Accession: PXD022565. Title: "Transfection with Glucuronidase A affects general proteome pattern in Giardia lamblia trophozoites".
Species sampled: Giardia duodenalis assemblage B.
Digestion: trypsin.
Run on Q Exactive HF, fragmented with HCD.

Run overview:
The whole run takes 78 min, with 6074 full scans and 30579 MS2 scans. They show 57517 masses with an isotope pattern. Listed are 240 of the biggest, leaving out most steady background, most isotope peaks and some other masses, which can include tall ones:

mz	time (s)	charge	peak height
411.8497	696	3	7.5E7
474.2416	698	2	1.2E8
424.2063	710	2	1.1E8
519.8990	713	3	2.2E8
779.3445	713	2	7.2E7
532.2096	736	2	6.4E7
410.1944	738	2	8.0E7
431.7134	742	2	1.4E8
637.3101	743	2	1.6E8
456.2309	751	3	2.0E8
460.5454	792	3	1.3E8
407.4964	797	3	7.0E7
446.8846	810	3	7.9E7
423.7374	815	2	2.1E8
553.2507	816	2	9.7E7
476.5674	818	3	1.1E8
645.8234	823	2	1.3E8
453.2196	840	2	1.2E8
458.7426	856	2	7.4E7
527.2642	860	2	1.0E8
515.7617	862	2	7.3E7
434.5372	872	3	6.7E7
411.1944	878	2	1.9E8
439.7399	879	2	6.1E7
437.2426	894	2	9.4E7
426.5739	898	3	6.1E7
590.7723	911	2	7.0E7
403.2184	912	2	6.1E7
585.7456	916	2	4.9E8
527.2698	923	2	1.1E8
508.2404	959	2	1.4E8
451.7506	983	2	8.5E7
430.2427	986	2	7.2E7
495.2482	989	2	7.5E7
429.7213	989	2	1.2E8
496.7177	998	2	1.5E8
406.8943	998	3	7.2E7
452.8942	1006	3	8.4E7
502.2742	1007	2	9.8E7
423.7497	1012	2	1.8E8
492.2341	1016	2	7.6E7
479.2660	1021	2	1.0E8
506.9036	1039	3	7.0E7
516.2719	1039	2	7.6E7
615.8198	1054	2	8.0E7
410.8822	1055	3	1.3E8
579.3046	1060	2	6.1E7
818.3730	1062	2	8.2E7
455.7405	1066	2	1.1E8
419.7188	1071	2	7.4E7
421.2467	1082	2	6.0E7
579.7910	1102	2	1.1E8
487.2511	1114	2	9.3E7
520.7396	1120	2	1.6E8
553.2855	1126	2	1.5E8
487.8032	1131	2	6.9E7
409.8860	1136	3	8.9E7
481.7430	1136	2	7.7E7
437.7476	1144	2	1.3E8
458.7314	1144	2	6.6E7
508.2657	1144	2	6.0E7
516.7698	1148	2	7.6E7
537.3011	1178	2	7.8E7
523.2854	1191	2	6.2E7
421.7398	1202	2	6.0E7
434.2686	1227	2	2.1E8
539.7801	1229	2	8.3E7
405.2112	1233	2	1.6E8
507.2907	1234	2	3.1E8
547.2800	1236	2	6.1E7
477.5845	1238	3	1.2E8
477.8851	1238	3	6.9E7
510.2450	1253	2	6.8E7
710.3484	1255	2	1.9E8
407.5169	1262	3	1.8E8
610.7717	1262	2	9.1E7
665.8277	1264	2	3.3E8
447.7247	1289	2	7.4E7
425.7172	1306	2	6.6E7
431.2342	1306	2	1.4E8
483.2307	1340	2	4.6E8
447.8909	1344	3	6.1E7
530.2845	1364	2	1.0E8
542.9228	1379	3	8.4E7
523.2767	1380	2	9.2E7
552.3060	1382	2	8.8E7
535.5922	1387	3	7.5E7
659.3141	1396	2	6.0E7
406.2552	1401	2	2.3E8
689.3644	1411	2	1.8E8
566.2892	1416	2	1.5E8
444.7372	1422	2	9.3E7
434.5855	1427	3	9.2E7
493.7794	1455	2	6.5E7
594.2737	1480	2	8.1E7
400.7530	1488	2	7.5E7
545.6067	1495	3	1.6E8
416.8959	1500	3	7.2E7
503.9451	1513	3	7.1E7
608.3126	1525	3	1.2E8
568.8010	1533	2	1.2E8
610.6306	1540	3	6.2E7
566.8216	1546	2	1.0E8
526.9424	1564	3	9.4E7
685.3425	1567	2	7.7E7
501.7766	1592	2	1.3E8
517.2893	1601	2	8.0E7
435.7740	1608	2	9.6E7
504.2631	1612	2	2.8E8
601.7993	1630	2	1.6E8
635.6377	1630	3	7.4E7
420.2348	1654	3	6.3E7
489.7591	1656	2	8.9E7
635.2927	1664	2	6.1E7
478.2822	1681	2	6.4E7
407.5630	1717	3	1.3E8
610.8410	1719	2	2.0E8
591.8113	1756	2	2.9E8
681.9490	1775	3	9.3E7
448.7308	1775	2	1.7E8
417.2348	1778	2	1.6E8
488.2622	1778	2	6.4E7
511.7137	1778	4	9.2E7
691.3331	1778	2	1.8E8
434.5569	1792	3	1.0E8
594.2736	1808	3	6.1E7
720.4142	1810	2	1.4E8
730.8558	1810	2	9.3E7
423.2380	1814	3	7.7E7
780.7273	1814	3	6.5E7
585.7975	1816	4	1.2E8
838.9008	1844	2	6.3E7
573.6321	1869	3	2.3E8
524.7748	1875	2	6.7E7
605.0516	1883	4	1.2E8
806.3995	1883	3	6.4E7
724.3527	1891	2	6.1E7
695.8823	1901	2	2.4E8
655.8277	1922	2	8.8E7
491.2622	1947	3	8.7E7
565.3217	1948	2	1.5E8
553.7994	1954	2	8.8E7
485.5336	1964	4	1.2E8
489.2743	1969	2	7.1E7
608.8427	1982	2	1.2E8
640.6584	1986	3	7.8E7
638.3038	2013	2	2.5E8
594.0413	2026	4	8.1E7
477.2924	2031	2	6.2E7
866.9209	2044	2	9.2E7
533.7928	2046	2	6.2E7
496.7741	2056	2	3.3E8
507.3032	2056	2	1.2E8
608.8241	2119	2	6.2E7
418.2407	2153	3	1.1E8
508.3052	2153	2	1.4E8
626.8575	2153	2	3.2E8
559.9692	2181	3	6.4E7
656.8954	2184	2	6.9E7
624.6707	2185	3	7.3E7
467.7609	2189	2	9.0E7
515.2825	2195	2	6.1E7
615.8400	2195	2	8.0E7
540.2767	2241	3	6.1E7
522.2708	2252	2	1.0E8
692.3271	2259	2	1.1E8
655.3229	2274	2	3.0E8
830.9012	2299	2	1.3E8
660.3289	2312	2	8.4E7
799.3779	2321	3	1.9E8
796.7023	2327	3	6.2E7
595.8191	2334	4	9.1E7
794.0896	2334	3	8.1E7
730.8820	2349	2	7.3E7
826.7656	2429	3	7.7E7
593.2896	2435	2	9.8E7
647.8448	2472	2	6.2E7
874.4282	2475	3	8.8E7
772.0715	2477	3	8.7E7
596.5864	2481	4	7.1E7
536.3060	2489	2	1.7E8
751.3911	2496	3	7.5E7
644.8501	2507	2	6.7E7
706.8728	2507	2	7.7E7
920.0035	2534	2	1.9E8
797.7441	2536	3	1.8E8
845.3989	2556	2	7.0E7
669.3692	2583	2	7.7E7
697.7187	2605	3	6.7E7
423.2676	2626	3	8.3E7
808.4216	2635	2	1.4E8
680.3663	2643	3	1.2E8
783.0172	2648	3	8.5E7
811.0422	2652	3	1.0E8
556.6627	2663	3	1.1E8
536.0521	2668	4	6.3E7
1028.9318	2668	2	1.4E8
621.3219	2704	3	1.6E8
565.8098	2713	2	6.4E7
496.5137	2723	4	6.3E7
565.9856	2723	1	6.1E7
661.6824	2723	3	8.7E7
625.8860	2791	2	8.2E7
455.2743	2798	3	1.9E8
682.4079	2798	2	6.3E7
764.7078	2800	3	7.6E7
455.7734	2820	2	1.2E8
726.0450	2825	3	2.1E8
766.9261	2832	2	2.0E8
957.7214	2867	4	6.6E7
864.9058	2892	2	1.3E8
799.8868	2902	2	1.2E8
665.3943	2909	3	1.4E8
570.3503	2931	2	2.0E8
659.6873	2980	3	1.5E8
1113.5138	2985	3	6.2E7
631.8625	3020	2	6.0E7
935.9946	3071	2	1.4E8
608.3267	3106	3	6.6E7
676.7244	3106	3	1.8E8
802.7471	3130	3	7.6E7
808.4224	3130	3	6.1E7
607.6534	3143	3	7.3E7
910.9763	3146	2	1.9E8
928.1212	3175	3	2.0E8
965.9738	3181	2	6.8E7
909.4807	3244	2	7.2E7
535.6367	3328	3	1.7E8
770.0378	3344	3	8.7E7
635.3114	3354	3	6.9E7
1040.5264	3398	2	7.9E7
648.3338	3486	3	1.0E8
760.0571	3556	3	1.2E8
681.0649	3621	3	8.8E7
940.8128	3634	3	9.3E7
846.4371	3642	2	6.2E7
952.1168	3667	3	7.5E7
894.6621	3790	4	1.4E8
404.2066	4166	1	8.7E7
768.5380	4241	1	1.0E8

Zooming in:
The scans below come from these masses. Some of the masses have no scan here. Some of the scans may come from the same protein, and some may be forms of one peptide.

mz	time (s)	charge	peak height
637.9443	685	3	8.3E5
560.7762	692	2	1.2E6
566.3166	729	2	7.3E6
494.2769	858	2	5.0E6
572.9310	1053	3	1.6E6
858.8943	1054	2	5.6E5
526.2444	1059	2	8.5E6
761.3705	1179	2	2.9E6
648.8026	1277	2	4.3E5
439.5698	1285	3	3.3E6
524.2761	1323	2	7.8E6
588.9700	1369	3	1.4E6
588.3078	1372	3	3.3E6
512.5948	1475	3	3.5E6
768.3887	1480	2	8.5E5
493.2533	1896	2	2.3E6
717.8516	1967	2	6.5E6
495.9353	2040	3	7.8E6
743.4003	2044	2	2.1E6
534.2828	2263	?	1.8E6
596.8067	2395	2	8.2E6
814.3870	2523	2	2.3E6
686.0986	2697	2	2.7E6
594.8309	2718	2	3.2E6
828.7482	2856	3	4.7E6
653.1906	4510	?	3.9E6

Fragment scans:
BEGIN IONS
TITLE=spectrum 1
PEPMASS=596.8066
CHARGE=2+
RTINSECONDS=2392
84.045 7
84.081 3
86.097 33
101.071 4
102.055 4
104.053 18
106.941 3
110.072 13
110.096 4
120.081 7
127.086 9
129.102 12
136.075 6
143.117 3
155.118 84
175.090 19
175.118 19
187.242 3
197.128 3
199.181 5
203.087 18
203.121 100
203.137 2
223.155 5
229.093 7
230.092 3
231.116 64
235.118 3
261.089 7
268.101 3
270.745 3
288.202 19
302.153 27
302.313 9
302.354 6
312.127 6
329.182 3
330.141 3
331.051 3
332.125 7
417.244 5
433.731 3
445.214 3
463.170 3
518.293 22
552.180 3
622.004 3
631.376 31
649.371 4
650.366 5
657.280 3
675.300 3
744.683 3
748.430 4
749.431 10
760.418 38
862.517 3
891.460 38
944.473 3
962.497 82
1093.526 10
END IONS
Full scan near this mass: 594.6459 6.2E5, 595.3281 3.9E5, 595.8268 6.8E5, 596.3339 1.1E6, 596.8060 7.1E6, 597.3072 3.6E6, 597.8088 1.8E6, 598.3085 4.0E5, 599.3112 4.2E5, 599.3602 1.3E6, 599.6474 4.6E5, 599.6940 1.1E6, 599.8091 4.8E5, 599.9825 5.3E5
Peak assignments: 203.121 a2, 962.497 y8, 231.116 b2, 760.418 y6, 891.460 y7, 86.097 immonium L/I, 631.376 y5, 302.153 b3, 518.293 y4, 288.202 y2, 175.118 y1, 104.053 immonium M, 1093.526 y9, 84.045 immonium E-H2O, 332.125 int. AME, 261.089 int. ME, 417.244 y3, 102.055 immonium E, 463.170 int. MAME, 944.473 y8-H2O, 445.214 int. AMEL
Peptide call: VMAMELTELR
Reliability: 99%

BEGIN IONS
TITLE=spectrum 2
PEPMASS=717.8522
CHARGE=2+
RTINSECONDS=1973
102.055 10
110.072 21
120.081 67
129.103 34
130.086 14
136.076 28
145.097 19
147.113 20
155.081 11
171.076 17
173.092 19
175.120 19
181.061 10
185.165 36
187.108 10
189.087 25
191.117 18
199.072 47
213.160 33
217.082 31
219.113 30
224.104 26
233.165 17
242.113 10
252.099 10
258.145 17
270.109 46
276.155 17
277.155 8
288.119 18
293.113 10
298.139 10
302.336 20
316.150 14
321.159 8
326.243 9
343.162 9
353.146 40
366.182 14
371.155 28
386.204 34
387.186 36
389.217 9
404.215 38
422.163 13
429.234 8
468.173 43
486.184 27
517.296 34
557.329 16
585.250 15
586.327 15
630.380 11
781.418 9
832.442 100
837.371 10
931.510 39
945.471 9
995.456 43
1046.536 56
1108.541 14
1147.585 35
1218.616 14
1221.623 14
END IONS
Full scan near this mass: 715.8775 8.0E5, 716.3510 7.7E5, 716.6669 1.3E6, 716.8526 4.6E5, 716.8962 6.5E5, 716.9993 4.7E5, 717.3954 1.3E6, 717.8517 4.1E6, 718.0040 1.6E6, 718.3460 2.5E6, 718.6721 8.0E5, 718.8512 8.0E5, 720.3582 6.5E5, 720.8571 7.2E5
Peak assignments: 832.442 y7, 1046.536 y9, 199.072 b2-H2O, 270.109 b3-H2O, 931.510 y8, 404.215 y3, 387.186 y3-NH3, 1147.585 y10, 517.296 y4, 386.204 y3-H2O, 129.103 y1-H2O, 217.082 b2, 371.155 b4-H2O, 486.184 b5-H2O, 189.087 a2, 147.113 y1, 145.097 int. AT-CO, 173.092 int. AT, 288.119 b3, 258.145 y2-H2O, 276.155 y2, 585.250 b6-H2O, 130.086 y1-NH3, 316.150 int. TDV, 1218.616 y11, 155.081 int. AT-H2O, 630.380 y5, 298.139 int. TDV-H2O, 102.055 a1, 429.234 int. DSLI
Peptide call: ESATDVDSLIQEK
Reliability: 99%

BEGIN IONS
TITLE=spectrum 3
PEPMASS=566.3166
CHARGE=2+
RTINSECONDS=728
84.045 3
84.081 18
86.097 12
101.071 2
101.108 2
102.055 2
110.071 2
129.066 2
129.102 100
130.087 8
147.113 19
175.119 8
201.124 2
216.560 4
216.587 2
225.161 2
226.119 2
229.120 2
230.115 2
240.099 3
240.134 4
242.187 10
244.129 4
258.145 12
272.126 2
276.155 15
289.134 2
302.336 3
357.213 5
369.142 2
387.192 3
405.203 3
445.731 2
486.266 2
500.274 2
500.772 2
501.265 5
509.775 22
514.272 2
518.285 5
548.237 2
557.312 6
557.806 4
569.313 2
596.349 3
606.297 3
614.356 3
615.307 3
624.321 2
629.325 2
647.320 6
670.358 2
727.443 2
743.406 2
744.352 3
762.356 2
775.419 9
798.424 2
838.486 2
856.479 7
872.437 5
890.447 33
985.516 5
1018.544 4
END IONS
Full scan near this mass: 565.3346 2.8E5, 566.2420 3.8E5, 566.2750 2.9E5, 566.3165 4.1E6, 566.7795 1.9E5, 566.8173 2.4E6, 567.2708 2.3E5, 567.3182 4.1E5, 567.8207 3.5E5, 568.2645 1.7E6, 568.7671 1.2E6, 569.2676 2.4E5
Peak assignments: 129.102 y1-H2O, 890.447 y7, 509.775 y8 2+, 147.113 y1, 84.081 immonium K-NH3, 276.155 y2, 258.145 y2-H2O, 86.097 immonium L/I, 242.187 b2, 775.419 y6, 130.087 y1-NH3, 856.479 b7, 557.312 precursor-H2O 2+, 647.320 y5, 518.285 y4, 501.265 int. KDKE, 872.437 y7-H2O, 357.213 b3, 985.516 b8, 557.806 precursor-NH3 2+, 1018.544 y8, 244.129 int. KD, 84.045 immonium E-H2O, 387.192 y3-H2O, 596.349 b5-H2O, 614.356 b5, 405.203 y3, 727.443 b6, 500.772 y8-H2O 2+, 102.055 immonium E, 445.731 y7 2+, 225.161 b2-NH3, 101.108 immonium K, 500.274 y4-H2O
Peptide call: LKDKELEEK
Reliability: 99%

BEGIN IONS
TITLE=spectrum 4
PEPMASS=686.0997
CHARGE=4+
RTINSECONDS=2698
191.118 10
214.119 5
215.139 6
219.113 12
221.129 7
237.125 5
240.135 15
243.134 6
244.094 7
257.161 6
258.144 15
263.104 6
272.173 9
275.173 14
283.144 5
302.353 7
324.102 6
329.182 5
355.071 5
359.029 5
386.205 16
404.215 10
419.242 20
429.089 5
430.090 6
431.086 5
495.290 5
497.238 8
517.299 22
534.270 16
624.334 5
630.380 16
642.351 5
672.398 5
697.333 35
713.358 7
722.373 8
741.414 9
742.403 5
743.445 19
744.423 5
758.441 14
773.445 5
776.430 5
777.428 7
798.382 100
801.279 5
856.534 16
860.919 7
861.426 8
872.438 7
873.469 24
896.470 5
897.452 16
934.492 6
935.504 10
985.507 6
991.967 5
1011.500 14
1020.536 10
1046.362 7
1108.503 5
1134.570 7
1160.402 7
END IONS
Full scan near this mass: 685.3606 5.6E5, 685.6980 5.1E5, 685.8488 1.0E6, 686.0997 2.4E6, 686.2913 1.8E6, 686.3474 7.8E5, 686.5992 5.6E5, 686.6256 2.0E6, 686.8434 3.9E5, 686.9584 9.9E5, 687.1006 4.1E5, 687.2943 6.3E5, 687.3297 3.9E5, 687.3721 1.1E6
Peak assignments: 873.469 y7, 517.299 y4, 630.380 y5, 386.205 y3-H2O, 258.144 b2, 240.135 b2-H2O, 275.173 y2, 758.441 y6, 404.215 y3, 1020.536 y8, 741.414 y6-NH3, 722.373 b13 2+, 861.426 b15 2+ isotope, 1134.570 y9, 872.438 b8, 860.919 b15 2+, 713.358 b13-H2O 2+, 257.161 y2-H2O, 985.507 b9, 642.351 b6, 991.967 b17 2+, 329.182 b3, 624.334 b6-H2O, 495.290 b5-H2O
Peptide call: EKAALETELKENSYNFDQLLEQK picked at isotope +1
Reliability: 99%

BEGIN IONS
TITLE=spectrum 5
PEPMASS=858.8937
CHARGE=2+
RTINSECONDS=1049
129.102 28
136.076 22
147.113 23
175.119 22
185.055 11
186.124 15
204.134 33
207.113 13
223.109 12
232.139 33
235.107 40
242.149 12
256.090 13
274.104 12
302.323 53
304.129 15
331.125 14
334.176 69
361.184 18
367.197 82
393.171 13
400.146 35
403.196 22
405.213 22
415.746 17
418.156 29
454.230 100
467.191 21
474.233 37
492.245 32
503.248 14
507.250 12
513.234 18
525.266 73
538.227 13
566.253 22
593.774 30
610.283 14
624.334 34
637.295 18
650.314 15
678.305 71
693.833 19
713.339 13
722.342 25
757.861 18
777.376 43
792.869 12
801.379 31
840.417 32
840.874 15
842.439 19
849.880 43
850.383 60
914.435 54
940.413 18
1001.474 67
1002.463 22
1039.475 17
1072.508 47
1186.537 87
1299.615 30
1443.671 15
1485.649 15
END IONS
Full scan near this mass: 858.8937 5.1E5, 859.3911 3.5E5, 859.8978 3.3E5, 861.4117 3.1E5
Peak assignments: 1186.537 y11, 678.305 y6, 1001.474 y9, 850.383 precursor-NH3 2+, 914.435 y8, 1072.508 y10, 849.880 precursor-H2O 2+, 777.376 y7, 400.146 b5-H2O, 232.139 y2, 801.379 y16 2+, 593.774 y11 2+, 1299.615 y12, 418.156 b5, 722.342 y14 2+, 175.119 y1, 693.833 y13 2+, 513.234 b6-H2O, 940.413 b10, 361.184 y3, 757.861 y15 2+, 1039.475 b11, 1443.671 y14, 1485.649 b15, 650.314 y12 2+, 331.125 b4, 713.339 y14-H2O 2+, 256.090 b3-H2O, 274.104 b3, 792.869 y16-NH3 2+, 185.055 b2-H2O
Peptide call: DSAGSINASHVSTEEGR
Reliability: 99%

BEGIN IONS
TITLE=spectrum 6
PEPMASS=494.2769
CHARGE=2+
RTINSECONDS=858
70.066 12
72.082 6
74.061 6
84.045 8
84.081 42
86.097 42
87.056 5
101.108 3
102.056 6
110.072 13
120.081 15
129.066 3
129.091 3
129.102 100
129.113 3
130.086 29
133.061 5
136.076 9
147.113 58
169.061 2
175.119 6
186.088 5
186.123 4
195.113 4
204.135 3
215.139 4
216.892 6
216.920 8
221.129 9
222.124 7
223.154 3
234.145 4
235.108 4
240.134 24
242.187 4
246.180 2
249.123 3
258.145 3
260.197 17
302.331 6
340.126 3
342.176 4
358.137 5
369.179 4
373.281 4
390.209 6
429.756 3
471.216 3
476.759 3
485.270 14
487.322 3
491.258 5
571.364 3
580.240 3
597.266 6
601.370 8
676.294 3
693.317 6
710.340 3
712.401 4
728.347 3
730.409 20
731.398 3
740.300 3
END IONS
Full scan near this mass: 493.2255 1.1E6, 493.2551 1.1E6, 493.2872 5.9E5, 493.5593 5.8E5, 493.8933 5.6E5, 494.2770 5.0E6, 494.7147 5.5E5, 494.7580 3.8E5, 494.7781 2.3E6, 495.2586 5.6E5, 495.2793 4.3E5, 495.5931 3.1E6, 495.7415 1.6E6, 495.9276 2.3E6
Peak assignments: 129.102 y1-H2O, 147.113 y1, 84.081 immonium K-NH3, 86.097 immonium L/I, 130.086 y1-NH3, 240.134 b2-H2O, 730.409 y6, 260.197 y2, 485.270 precursor-H2O 2+, 601.370 y5, 84.045 immonium E-H2O, 102.056 a1, 597.266 b5-H2O, 87.056 immonium N, 358.137 int. ENN, 712.401 y6-H2O, 342.176 int. NNL, 242.187 y2-H2O, 369.179 b3-H2O, 373.281 y3, 710.340 b6-H2O, 101.108 immonium K, 258.145 b2, 429.756 y7 2+, 471.216 int. ENNL, 340.126 int. ENN-H2O, 487.322 y4
Peptide call: EKENNLLK
Reliability: 99%

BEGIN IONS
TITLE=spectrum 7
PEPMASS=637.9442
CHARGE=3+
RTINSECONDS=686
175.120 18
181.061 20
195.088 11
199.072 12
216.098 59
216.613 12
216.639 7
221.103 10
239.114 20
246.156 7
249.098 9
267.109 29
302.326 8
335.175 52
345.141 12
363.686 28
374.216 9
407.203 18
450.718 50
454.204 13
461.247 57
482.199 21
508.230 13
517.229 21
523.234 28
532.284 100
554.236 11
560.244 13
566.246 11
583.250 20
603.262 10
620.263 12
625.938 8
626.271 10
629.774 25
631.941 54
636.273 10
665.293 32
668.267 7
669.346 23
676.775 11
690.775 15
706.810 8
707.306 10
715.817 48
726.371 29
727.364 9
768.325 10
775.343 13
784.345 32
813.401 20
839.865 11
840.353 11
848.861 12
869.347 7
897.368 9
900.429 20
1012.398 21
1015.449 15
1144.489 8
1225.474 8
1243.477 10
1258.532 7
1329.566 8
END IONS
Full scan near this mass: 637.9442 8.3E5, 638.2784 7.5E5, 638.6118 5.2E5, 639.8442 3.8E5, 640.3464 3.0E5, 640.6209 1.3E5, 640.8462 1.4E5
Peak assignments: 532.284 y5, 216.098 b2, 461.247 y4, 631.941 precursor-H2O 3+, 335.175 y6 2+, 450.718 y9 2+, 715.817 y14 2+, 784.345 y15 2+, 665.293 y13 2+, 267.109 int. EH, 726.371 y7, 523.234 y15 3+, 363.686 y7 2+, 629.774 y12 2+, 669.346 y6, 482.199 b4, 1012.398 b9, 900.429 y9, 583.250 b5, 239.114 int. HT, 813.401 y8, 407.203 y8 2+, 175.120 y1, 1015.449 y10, 690.775 b13 2+, 508.230 y10 2+, 454.204 a4, 775.343 y15-H2O 2+, 848.861 y16 2+, 199.072 b2-NH3, 345.141 b3, 839.865 y16-H2O 2+, 840.353 y16-NH3 2+, 195.088 int. GH, 566.246 y16 3+, 1243.477 b12, 636.273 b6-H2O, 768.325 b7, 221.103 int. HT-H2O, 707.306 y14-NH3 2+, 374.216 y3, 897.368 b8, 249.098 int. EH-H2O, 706.810 y14-H2O 2+, 1329.566 y13, 1144.489 y11, 1225.474 b12-H2O, 1258.532 y12, 246.156 y2, 869.347 b17 2+
Peptide call: SQEHTANEDSSGHASQAR
Reliability: 99%

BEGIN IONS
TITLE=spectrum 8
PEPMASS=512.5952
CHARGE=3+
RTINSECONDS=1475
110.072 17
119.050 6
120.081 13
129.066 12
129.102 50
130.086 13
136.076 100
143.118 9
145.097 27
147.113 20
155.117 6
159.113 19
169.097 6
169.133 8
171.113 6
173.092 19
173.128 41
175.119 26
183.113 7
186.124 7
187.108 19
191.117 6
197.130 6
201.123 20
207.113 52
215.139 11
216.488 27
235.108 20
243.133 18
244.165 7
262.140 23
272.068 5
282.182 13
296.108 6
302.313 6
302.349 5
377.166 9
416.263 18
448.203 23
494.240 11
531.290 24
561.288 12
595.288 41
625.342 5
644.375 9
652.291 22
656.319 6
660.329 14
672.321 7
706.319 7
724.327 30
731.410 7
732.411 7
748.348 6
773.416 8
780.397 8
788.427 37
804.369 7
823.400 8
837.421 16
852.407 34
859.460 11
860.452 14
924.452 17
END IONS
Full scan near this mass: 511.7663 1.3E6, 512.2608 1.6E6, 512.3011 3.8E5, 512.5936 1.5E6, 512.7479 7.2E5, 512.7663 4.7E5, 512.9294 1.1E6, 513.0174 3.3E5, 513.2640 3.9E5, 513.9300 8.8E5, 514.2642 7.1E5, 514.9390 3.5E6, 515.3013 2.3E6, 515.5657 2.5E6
Peak assignments: 136.076 immonium Y, 129.102 y1-H2O, 448.203 y4, 262.140 y2, 147.113 y1, 130.086 y1-NH3, 561.288 y5, 377.166 y3, 804.369 y7, 672.321 y6-NH3
Peptide call: IKVNNYDQLADDK
Reliability: 99%
Probably mixed in: VSLETAM[Oxidation]TR/2 at m/z 512.26, with 175.119 y1, 187.108 b2, 494.240 y4, 595.288 y5, 724.327 y6, 748.348 b7

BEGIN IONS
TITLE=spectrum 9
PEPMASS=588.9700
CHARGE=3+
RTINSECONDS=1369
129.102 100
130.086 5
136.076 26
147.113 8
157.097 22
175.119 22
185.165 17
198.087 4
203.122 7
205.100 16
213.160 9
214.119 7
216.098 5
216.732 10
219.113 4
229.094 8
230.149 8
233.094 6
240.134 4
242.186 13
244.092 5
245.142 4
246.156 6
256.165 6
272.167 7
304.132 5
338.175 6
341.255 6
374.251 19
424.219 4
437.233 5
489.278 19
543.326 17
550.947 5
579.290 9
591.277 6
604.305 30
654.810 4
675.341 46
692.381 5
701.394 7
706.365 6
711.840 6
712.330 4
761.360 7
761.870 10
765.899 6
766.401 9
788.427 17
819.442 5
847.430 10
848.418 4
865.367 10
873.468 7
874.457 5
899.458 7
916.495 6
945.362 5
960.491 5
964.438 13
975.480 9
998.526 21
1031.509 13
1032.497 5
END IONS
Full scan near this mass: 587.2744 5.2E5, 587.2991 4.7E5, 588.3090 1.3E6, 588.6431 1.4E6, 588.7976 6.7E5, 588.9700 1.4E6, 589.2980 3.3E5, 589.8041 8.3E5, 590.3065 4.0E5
Peak assignments: 675.341 y6, 604.305 y5, 136.076 immonium Y, 175.119 y1, 489.278 y4, 374.251 y3, 788.427 y7, 1031.509 y9, 242.186 b2, 899.458 y8-NH3, 246.156 y2, 338.175 y6 2+, 341.255 b3, 654.810 y11 2+, 712.330 y12 2+, 848.418 b7, 245.142 y4 2+
Peptide call: IKVN[Deamidated]NYDQLADDKAR picked at isotope +1
Reliability: 60%
Close rivals: IKVNNYDQLADDKAR picked at isotope +2, 25%; other, 15%
The 1 Da shift has two readings: isotope or deamidation.

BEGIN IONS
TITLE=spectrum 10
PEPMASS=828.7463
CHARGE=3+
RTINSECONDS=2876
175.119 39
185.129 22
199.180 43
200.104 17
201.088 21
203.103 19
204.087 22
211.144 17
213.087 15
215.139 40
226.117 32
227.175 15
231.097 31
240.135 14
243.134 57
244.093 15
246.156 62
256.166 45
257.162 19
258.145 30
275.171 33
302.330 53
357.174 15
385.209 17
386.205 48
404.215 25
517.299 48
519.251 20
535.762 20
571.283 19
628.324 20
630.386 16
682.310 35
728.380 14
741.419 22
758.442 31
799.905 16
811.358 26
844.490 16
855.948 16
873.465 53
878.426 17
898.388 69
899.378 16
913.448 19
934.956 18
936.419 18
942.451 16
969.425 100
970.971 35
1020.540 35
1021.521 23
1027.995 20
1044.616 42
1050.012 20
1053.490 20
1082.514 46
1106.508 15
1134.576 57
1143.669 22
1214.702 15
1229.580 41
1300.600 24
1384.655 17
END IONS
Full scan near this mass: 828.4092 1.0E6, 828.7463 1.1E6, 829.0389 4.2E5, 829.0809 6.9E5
Peak assignments: 1134.576 y9, 873.465 y7, 517.299 y4, 386.205 y3-H2O, 256.166 b3, 1020.540 y8, 275.171 y2, 758.442 y6, 258.145 y2-NH3, 404.215 y3, 741.419 y6-NH3, 1050.012 y17 2+, 257.162 y2-H2O, 934.956 y15 2+, 1384.655 y11, 385.209 b4, 878.426 y14 2+, 630.386 y5, 357.174 int. DQL, 728.380 b7
Peptide call: AALETELKENSYNFDQLLEQK picked at isotope +1
Reliability: 99%

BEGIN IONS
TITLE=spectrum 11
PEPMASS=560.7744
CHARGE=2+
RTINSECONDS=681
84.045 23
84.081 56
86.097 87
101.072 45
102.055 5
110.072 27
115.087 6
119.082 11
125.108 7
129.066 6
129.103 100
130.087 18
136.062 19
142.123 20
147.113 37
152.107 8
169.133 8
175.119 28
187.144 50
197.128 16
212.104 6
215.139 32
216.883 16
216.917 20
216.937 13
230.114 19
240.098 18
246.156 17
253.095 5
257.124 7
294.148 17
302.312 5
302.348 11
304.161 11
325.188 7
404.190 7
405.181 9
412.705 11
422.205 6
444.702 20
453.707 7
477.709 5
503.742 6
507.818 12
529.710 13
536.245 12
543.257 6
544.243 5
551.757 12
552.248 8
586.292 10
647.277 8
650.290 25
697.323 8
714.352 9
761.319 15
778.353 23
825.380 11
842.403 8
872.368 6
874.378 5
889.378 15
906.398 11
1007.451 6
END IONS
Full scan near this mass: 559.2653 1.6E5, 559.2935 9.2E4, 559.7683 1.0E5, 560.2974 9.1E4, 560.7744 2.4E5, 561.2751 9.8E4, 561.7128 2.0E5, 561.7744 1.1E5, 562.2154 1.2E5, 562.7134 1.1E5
Peak assignments: 129.103 y1-H2O, 86.097 immonium L/I, 84.081 immonium K-NH3, 187.144 a2, 101.072 immonium Q, 147.113 y1, 215.139 b2, 650.290 y5, 778.353 y6, 84.045 immonium Q-NH3, 130.087 y1-NH3, 294.148 y2, 197.128 b2-H2O, 761.319 y6-NH3, 889.378 y7-NH3, 536.245 y4, 906.398 y7, 586.292 y5-CH4SO, 714.352 y6-CH4SO, 405.181 y3-NH3, 842.403 y7-CH4SO, 325.188 b3-H2O, 453.707 y7 2+, 1007.451 y8, 422.205 y3
Peptide call: LTQQNNQM[Oxidation]K
Reliability: 99%

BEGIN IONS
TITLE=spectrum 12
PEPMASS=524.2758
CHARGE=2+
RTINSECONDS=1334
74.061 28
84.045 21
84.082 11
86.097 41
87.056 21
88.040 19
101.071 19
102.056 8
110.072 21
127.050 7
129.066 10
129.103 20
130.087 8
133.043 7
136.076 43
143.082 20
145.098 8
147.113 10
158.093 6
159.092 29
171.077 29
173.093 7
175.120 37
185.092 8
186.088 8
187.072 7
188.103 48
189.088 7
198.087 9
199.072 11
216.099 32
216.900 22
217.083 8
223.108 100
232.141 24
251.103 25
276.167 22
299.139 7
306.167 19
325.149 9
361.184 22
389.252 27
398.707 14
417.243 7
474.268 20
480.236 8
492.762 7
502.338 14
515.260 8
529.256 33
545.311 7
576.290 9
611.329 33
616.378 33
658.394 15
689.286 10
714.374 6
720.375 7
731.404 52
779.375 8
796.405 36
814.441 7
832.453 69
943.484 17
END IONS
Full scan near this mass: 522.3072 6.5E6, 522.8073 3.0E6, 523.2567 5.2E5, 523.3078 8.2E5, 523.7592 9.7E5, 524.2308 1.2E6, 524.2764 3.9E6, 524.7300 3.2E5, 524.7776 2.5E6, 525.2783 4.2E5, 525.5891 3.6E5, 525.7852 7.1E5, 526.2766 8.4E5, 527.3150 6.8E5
Peak assignments: 832.453 y7, 731.404 y6, 188.103 a2, 86.097 immonium L/I, 175.120 y1, 616.378 y5, 216.099 b2, 74.061 immonium T, 389.252 y3, 276.167 y2, 87.056 a1, 88.040 immonium D, 502.338 y4, 199.072 b2-NH3, 198.087 b2-H2O, 814.441 y7-H2O, 299.139 b3-H2O, 158.093 y1-NH3, 714.374 y6-NH3
Peptide call: NTTDNLLTR
Reliability: 99%

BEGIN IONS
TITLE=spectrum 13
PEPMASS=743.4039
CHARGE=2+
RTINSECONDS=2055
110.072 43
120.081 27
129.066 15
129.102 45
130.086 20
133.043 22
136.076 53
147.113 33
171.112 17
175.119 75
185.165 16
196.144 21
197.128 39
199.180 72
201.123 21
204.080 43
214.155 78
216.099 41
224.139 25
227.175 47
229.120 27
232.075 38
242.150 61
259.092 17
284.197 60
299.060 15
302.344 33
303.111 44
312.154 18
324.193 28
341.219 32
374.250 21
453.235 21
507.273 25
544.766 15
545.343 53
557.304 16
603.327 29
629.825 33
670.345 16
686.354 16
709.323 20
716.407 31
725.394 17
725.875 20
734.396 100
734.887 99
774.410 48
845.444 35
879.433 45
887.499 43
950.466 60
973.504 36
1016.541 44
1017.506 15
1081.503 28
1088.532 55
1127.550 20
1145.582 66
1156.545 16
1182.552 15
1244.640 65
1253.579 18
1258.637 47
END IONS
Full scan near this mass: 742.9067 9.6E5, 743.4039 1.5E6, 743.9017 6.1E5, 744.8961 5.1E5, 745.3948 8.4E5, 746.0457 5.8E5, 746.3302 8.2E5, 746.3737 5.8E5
Peak assignments: 734.396 precursor-H2O 2+, 734.887 precursor-NH3 2+, 214.155 a2, 1145.582 y9, 1244.640 y10, 242.150 b2, 545.343 y4, 774.410 y6, 129.102 y1-H2O, 1016.541 y8, 887.499 y7, 147.113 y1, 341.219 b3, 324.193 b3-NH3, 224.139 b2-H2O, 453.235 b4-NH3, 130.086 y1-NH3, 670.345 b11 2+
Peptide call: QLVEELNDLREK
Reliability: 90%

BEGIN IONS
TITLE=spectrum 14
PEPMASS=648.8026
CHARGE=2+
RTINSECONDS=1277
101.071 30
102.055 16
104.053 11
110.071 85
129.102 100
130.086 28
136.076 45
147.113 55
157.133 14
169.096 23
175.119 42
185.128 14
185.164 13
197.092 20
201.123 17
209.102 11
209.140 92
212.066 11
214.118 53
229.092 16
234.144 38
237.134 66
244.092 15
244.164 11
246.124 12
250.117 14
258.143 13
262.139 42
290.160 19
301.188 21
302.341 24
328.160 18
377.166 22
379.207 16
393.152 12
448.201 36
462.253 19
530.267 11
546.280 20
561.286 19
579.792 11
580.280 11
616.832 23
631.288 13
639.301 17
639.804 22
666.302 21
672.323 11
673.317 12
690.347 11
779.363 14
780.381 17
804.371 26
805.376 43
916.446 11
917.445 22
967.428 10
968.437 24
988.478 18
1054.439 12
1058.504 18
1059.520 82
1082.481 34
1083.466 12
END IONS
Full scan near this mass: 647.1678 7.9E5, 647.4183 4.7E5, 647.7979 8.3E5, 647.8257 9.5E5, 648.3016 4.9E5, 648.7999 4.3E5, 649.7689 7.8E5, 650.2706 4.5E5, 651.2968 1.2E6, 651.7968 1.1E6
Peak assignments: 129.102 y1-H2O, 147.113 y1, 214.118 b2, 136.076 immonium Y, 805.376 y7 isotope, 262.139 y2, 448.201 y4, 101.071 immonium Q, 130.086 y1-NH3, 804.371 y7, 968.437 y8 isotope, 377.166 y3, 197.092 b2-NH3, 561.286 y5, 328.160 b3, 672.323 y6-NH3, 967.428 y8
Peptide call: VNNYDQLADDK picked at isotope +2
Reliability: 99%

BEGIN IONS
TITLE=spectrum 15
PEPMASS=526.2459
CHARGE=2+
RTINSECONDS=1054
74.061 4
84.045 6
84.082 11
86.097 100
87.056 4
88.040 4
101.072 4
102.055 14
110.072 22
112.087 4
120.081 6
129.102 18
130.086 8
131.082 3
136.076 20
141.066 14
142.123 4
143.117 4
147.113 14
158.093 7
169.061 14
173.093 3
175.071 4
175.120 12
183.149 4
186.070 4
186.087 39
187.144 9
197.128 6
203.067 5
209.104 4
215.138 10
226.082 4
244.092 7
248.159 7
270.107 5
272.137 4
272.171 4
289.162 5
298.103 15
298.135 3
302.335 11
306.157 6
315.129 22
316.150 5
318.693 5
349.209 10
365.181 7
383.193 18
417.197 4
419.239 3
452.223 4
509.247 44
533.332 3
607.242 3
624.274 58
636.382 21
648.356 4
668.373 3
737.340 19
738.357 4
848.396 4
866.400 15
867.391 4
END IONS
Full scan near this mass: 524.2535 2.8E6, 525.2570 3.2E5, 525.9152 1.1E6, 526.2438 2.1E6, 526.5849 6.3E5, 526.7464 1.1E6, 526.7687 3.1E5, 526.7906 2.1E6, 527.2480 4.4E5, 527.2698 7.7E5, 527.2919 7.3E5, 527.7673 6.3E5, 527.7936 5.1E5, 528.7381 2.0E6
Peak assignments: 86.097 immonium L/I, 624.274 y5, 509.247 y4, 186.087 b2, 315.129 b3, 136.076 immonium Y, 866.400 y7, 298.103 b3-NH3, 102.055 immonium E, 169.061 b2-NH3, 175.120 y1, 158.093 a2, 244.092 int. NE, 84.045 immonium E-H2O, 289.162 y2, 452.223 y3, 272.137 y2-NH3, 226.082 int. NE-H2O, 112.087 immonium R-NH3, 87.056 immonium N, 88.040 immonium D, 848.396 y7-H2O, 607.242 y5-NH3
Peptide call: ANELDGYNR
Reliability: 99%

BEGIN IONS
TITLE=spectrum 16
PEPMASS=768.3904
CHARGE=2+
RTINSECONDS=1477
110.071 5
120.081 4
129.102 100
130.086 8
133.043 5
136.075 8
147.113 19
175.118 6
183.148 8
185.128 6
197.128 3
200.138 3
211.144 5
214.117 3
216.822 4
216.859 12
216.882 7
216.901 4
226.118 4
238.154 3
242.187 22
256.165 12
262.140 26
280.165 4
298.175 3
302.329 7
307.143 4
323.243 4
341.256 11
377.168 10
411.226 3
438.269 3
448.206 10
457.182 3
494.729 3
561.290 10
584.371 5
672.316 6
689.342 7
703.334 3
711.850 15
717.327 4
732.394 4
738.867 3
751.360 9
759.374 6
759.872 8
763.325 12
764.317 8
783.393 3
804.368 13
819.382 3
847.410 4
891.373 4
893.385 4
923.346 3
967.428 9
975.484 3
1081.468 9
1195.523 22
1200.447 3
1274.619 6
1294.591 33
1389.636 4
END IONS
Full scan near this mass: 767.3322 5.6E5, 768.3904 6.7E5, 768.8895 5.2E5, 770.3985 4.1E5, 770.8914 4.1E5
Same neutral mass as scan 8, in a different charge state and at about the same time. The peaks in common include scan 8's y1, y2, y3, y4, y5 and y7.
Peak assignments: 129.102 y1-H2O, 1294.591 y11, 262.140 y2, 242.187 b2, 1195.523 y10, 147.113 y1, 711.850 y12 2+, 804.368 y7, 341.256 b3, 448.206 y4, 377.168 y3, 561.290 y5, 967.428 y8, 1081.468 y9, 759.872 precursor-NH3 2+, 136.075 immonium Y, 130.086 y1-NH3, 689.342 y6, 185.128 int. LA, 759.374 precursor-H2O 2+, 1274.619 b11, 672.316 y6-NH3, 323.243 b3-H2O, 732.394 b6, 703.334 y12-NH3 2+, 438.269 b4-NH3, 975.484 b8, 214.117 int. VN
Peptide call: IKVNNYDQLADDK
Reliability: 99%

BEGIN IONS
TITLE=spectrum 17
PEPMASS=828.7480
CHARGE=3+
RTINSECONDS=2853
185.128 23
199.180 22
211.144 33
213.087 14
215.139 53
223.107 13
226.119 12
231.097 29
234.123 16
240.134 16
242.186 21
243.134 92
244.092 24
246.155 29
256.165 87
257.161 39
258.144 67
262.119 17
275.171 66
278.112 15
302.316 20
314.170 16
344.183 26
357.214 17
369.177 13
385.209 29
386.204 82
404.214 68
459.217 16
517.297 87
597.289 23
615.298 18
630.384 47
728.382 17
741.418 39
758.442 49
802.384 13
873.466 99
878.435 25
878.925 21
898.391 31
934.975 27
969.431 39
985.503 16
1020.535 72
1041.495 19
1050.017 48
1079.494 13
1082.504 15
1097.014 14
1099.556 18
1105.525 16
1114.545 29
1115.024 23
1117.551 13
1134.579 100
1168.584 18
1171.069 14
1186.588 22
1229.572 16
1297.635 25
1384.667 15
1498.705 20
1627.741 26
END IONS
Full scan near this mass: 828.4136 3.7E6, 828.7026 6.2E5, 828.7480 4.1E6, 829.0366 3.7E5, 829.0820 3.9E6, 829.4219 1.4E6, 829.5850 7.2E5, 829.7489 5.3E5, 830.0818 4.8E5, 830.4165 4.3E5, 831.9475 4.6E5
Peak assignments: 1134.579 y9, 873.466 y7, 243.134 int. LE, 517.297 y4, 256.165 b3, 386.204 y3-H2O, 1020.535 y8, 404.214 y3, 258.144 y2-NH3, 275.171 y2, 215.139 int. LE-CO, 758.442 y6, 1050.017 y17 2+, 630.384 y5, 741.418 y6-NH3, 257.161 y2-H2O, 1114.545 y18 2+, 231.097 int. ET, 385.209 b4, 934.975 y15 2+, 1627.741 y13, 344.183 int. LET, 878.435 y14 2+, 1297.635 y10, 244.092 int. EN, 185.128 int. AL, 597.289 b6-H2O, 1186.588 b11, 242.186 int. LK, 1498.705 y12, 1041.495 y17-NH3 2+, 1168.584 b11-H2O, 1099.556 b10, 615.298 b6, 262.119 int. NF, 728.382 b7, 357.214 a4, 985.503 b9, 234.123 int. NF-CO, 314.170 int. ALE, 1105.525 y18-H2O 2+, 459.217 int. KENS, 1384.667 y11, 278.112 int. YN, 1171.069 y19 2+, 213.087 int. ET-H2O, 1117.551 y9-NH3
Peptide call: AALETELKENSYNFDQLLEQK picked at isotope +1
Reliability: 99%

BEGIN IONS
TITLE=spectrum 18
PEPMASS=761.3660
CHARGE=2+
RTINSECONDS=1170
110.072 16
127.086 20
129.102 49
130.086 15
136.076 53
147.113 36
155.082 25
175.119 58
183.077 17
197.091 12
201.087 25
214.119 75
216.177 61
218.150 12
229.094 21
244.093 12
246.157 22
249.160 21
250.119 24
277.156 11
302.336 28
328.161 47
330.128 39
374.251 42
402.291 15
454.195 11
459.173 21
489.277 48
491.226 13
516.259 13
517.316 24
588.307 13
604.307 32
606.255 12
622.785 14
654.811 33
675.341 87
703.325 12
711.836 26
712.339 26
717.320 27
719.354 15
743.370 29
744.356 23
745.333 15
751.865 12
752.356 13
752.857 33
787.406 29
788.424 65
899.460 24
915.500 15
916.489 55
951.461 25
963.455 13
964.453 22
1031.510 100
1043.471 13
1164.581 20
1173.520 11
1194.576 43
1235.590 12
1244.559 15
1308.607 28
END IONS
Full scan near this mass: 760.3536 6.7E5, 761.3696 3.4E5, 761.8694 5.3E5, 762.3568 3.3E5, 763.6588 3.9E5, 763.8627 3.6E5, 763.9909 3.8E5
Peak assignments: 1031.510 y9, 675.341 y6, 214.119 b2, 788.424 y7, 175.119 y1, 916.489 y8, 136.076 immonium Y, 489.277 y4, 328.161 b3, 1194.576 y10, 374.251 y3, 654.811 y11 2+, 752.857 precursor-NH3 2+, 604.307 y5, 1308.607 y11, 712.339 y12 2+ isotope, 711.836 y12 2+, 899.460 y8-NH3, 246.157 y2, 229.094 int. NN, 752.356 precursor-H2O 2+, 491.226 b4, 516.259 y9 2+, 703.325 y12-NH3 2+, 606.255 b5, 197.091 b2-NH3, 244.093 int. DQ
Peptide call: VNNYDQLADDKAR
Reliability: 99%

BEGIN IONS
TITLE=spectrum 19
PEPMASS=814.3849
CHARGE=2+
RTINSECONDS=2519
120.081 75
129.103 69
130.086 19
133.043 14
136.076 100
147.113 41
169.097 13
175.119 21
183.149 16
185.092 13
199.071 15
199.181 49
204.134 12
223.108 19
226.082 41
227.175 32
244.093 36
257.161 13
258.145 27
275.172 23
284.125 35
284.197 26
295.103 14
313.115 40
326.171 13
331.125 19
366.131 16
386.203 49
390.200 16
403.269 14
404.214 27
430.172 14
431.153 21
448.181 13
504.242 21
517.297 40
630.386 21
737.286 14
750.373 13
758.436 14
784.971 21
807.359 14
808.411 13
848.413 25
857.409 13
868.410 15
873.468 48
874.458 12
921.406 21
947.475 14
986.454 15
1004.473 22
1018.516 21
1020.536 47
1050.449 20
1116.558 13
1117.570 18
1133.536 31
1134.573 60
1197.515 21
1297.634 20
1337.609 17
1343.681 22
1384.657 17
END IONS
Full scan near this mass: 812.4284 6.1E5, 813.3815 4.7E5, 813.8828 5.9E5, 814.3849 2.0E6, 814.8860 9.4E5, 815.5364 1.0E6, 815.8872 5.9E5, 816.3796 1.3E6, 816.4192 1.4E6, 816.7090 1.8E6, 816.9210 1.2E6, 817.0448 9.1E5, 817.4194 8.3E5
Peak assignments: 136.076 immonium Y, 120.081 immonium F, 129.103 y1-H2O, 1134.573 y9, 386.203 y3-H2O, 199.181 int. LL-CO, 873.468 y7, 1020.536 y8, 147.113 y1, 226.082 b2-H2O, 517.297 y4, 313.115 b3-H2O, 244.093 b2, 227.175 int. LL, 404.214 y3, 258.145 y2-NH3, 275.172 y2, 504.242 int. FDQL, 630.386 y5, 1297.634 y10, 331.125 b3, 130.086 y1-NH3, 737.286 b6-H2O, 758.436 y6, 257.161 y2-H2O
Peptide call: ENSYNFDQLLEQK
Reliability: 99%

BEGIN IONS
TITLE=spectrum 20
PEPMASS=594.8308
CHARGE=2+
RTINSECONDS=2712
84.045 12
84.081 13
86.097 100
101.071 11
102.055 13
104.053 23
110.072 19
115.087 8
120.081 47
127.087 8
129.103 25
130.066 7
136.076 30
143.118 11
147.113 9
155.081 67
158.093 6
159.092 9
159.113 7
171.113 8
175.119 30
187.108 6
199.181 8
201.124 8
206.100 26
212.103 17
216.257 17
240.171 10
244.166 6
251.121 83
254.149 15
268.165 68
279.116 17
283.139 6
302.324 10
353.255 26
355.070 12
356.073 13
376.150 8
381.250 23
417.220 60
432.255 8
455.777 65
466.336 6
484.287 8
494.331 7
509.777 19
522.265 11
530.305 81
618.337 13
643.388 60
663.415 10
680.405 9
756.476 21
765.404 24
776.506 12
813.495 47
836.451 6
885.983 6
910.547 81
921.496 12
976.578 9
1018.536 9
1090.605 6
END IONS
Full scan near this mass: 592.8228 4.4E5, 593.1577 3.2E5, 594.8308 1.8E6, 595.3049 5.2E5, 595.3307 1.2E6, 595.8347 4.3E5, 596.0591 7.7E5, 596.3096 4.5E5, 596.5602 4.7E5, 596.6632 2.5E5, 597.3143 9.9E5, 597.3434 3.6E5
Peak assignments: 86.097 immonium L/I, 251.121 a2, 530.305 y5, 910.547 y9, 268.165 int. PGL, 155.081 int. PG, 455.777 y9 2+, 643.388 y6, 417.220 y4, 813.495 y8, 120.081 immonium F, 175.119 y1, 381.250 int. PGLI, 104.053 immonium M, 756.476 y7, 279.116 b2, 143.118 int. GL-CO, 171.113 int. GL, 127.087 int. PG-CO, 494.331 int. PGLIL, 158.093 y1-NH3
Peptide call: MFPGLILGNAR
Reliability: 99%

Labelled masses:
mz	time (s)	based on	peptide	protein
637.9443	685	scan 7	SQEHTANEDSSGHASQAR	-
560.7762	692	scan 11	LTQQNNQM[Oxidation]K	Median body protein / Chromosome segregation protein SMC (A0A132NXI7)
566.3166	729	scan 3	LKDKELEEK	Median body protein / Chromosome segregation protein SMC (A0A132NXI7)
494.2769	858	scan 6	EKENNLLK	Median body protein / Chromosome segregation protein SMC (A0A132NXI7)
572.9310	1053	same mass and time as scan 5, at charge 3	DSAGSINASHVSTEEGR	-
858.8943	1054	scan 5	DSAGSINASHVSTEEGR	-
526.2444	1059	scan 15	ANELDGYNR	Median body protein / Chromosome segregation protein SMC (A0A132NXI7)
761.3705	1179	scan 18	VNNYDQLADDKAR	Median body protein / Chromosome segregation protein SMC (A0A132NXI7)
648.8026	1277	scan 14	VNNYDQLADDK picked at isotope +2	Median body protein / Chromosome segregation protein SMC (A0A132NXI7)
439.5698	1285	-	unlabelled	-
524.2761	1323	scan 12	NTTDNLLTR	Median body protein / Chromosome segregation protein SMC (A0A132NXI7)
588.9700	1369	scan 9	IKVN[Deamidated]NYDQLADDKAR picked at isotope +1 (uncertain)	Median body protein / Chromosome segregation protein SMC (A0A132NXI7)
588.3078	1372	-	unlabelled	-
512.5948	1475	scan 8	IKVNNYDQLADDK	Median body protein / Chromosome segregation protein SMC (A0A132NXI7)
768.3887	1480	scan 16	IKVNNYDQLADDK	Median body protein / Chromosome segregation protein SMC (A0A132NXI7)
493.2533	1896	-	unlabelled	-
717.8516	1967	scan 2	ESATDVDSLIQEK	Median body protein / Chromosome segregation protein SMC (A0A132NXI7)
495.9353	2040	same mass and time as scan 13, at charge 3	QLVEELNDLREK	Median body protein / Chromosome segregation protein SMC (A0A132NXI7)
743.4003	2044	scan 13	QLVEELNDLREK	Median body protein / Chromosome segregation protein SMC (A0A132NXI7)
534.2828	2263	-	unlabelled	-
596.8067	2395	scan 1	VMAMELTELR	Median body protein / Chromosome segregation protein SMC (A0A132NXI7)
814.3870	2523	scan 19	ENSYNFDQLLEQK	Median body protein / Chromosome segregation protein SMC (A0A132NXI7)
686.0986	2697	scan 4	EKAALETELKENSYNFDQLLEQK picked at isotope +1	Median body protein / Chromosome segregation protein SMC (A0A132NXI7)
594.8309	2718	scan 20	MFPGLILGNAR	-
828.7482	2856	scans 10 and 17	AALETELKENSYNFDQLLEQK picked at isotope +1	Median body protein / Chromosome segregation protein SMC (A0A132NXI7)
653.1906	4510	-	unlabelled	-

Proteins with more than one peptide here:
- Scans 1, 2, 3, 4, 6, 8, 9, 10, 11, 12, 13, 14, 15, 16, 17, 18 and 19: 15 peptides of Median body protein / Chromosome segregation protein SMC (QR46_1201, A0A132NXI7). These scans cover residues 452-463, 473-495, 521-529, 552-564, 592-599, 626-634, 662-671, 720-734 and 815-832 of its 857 residues.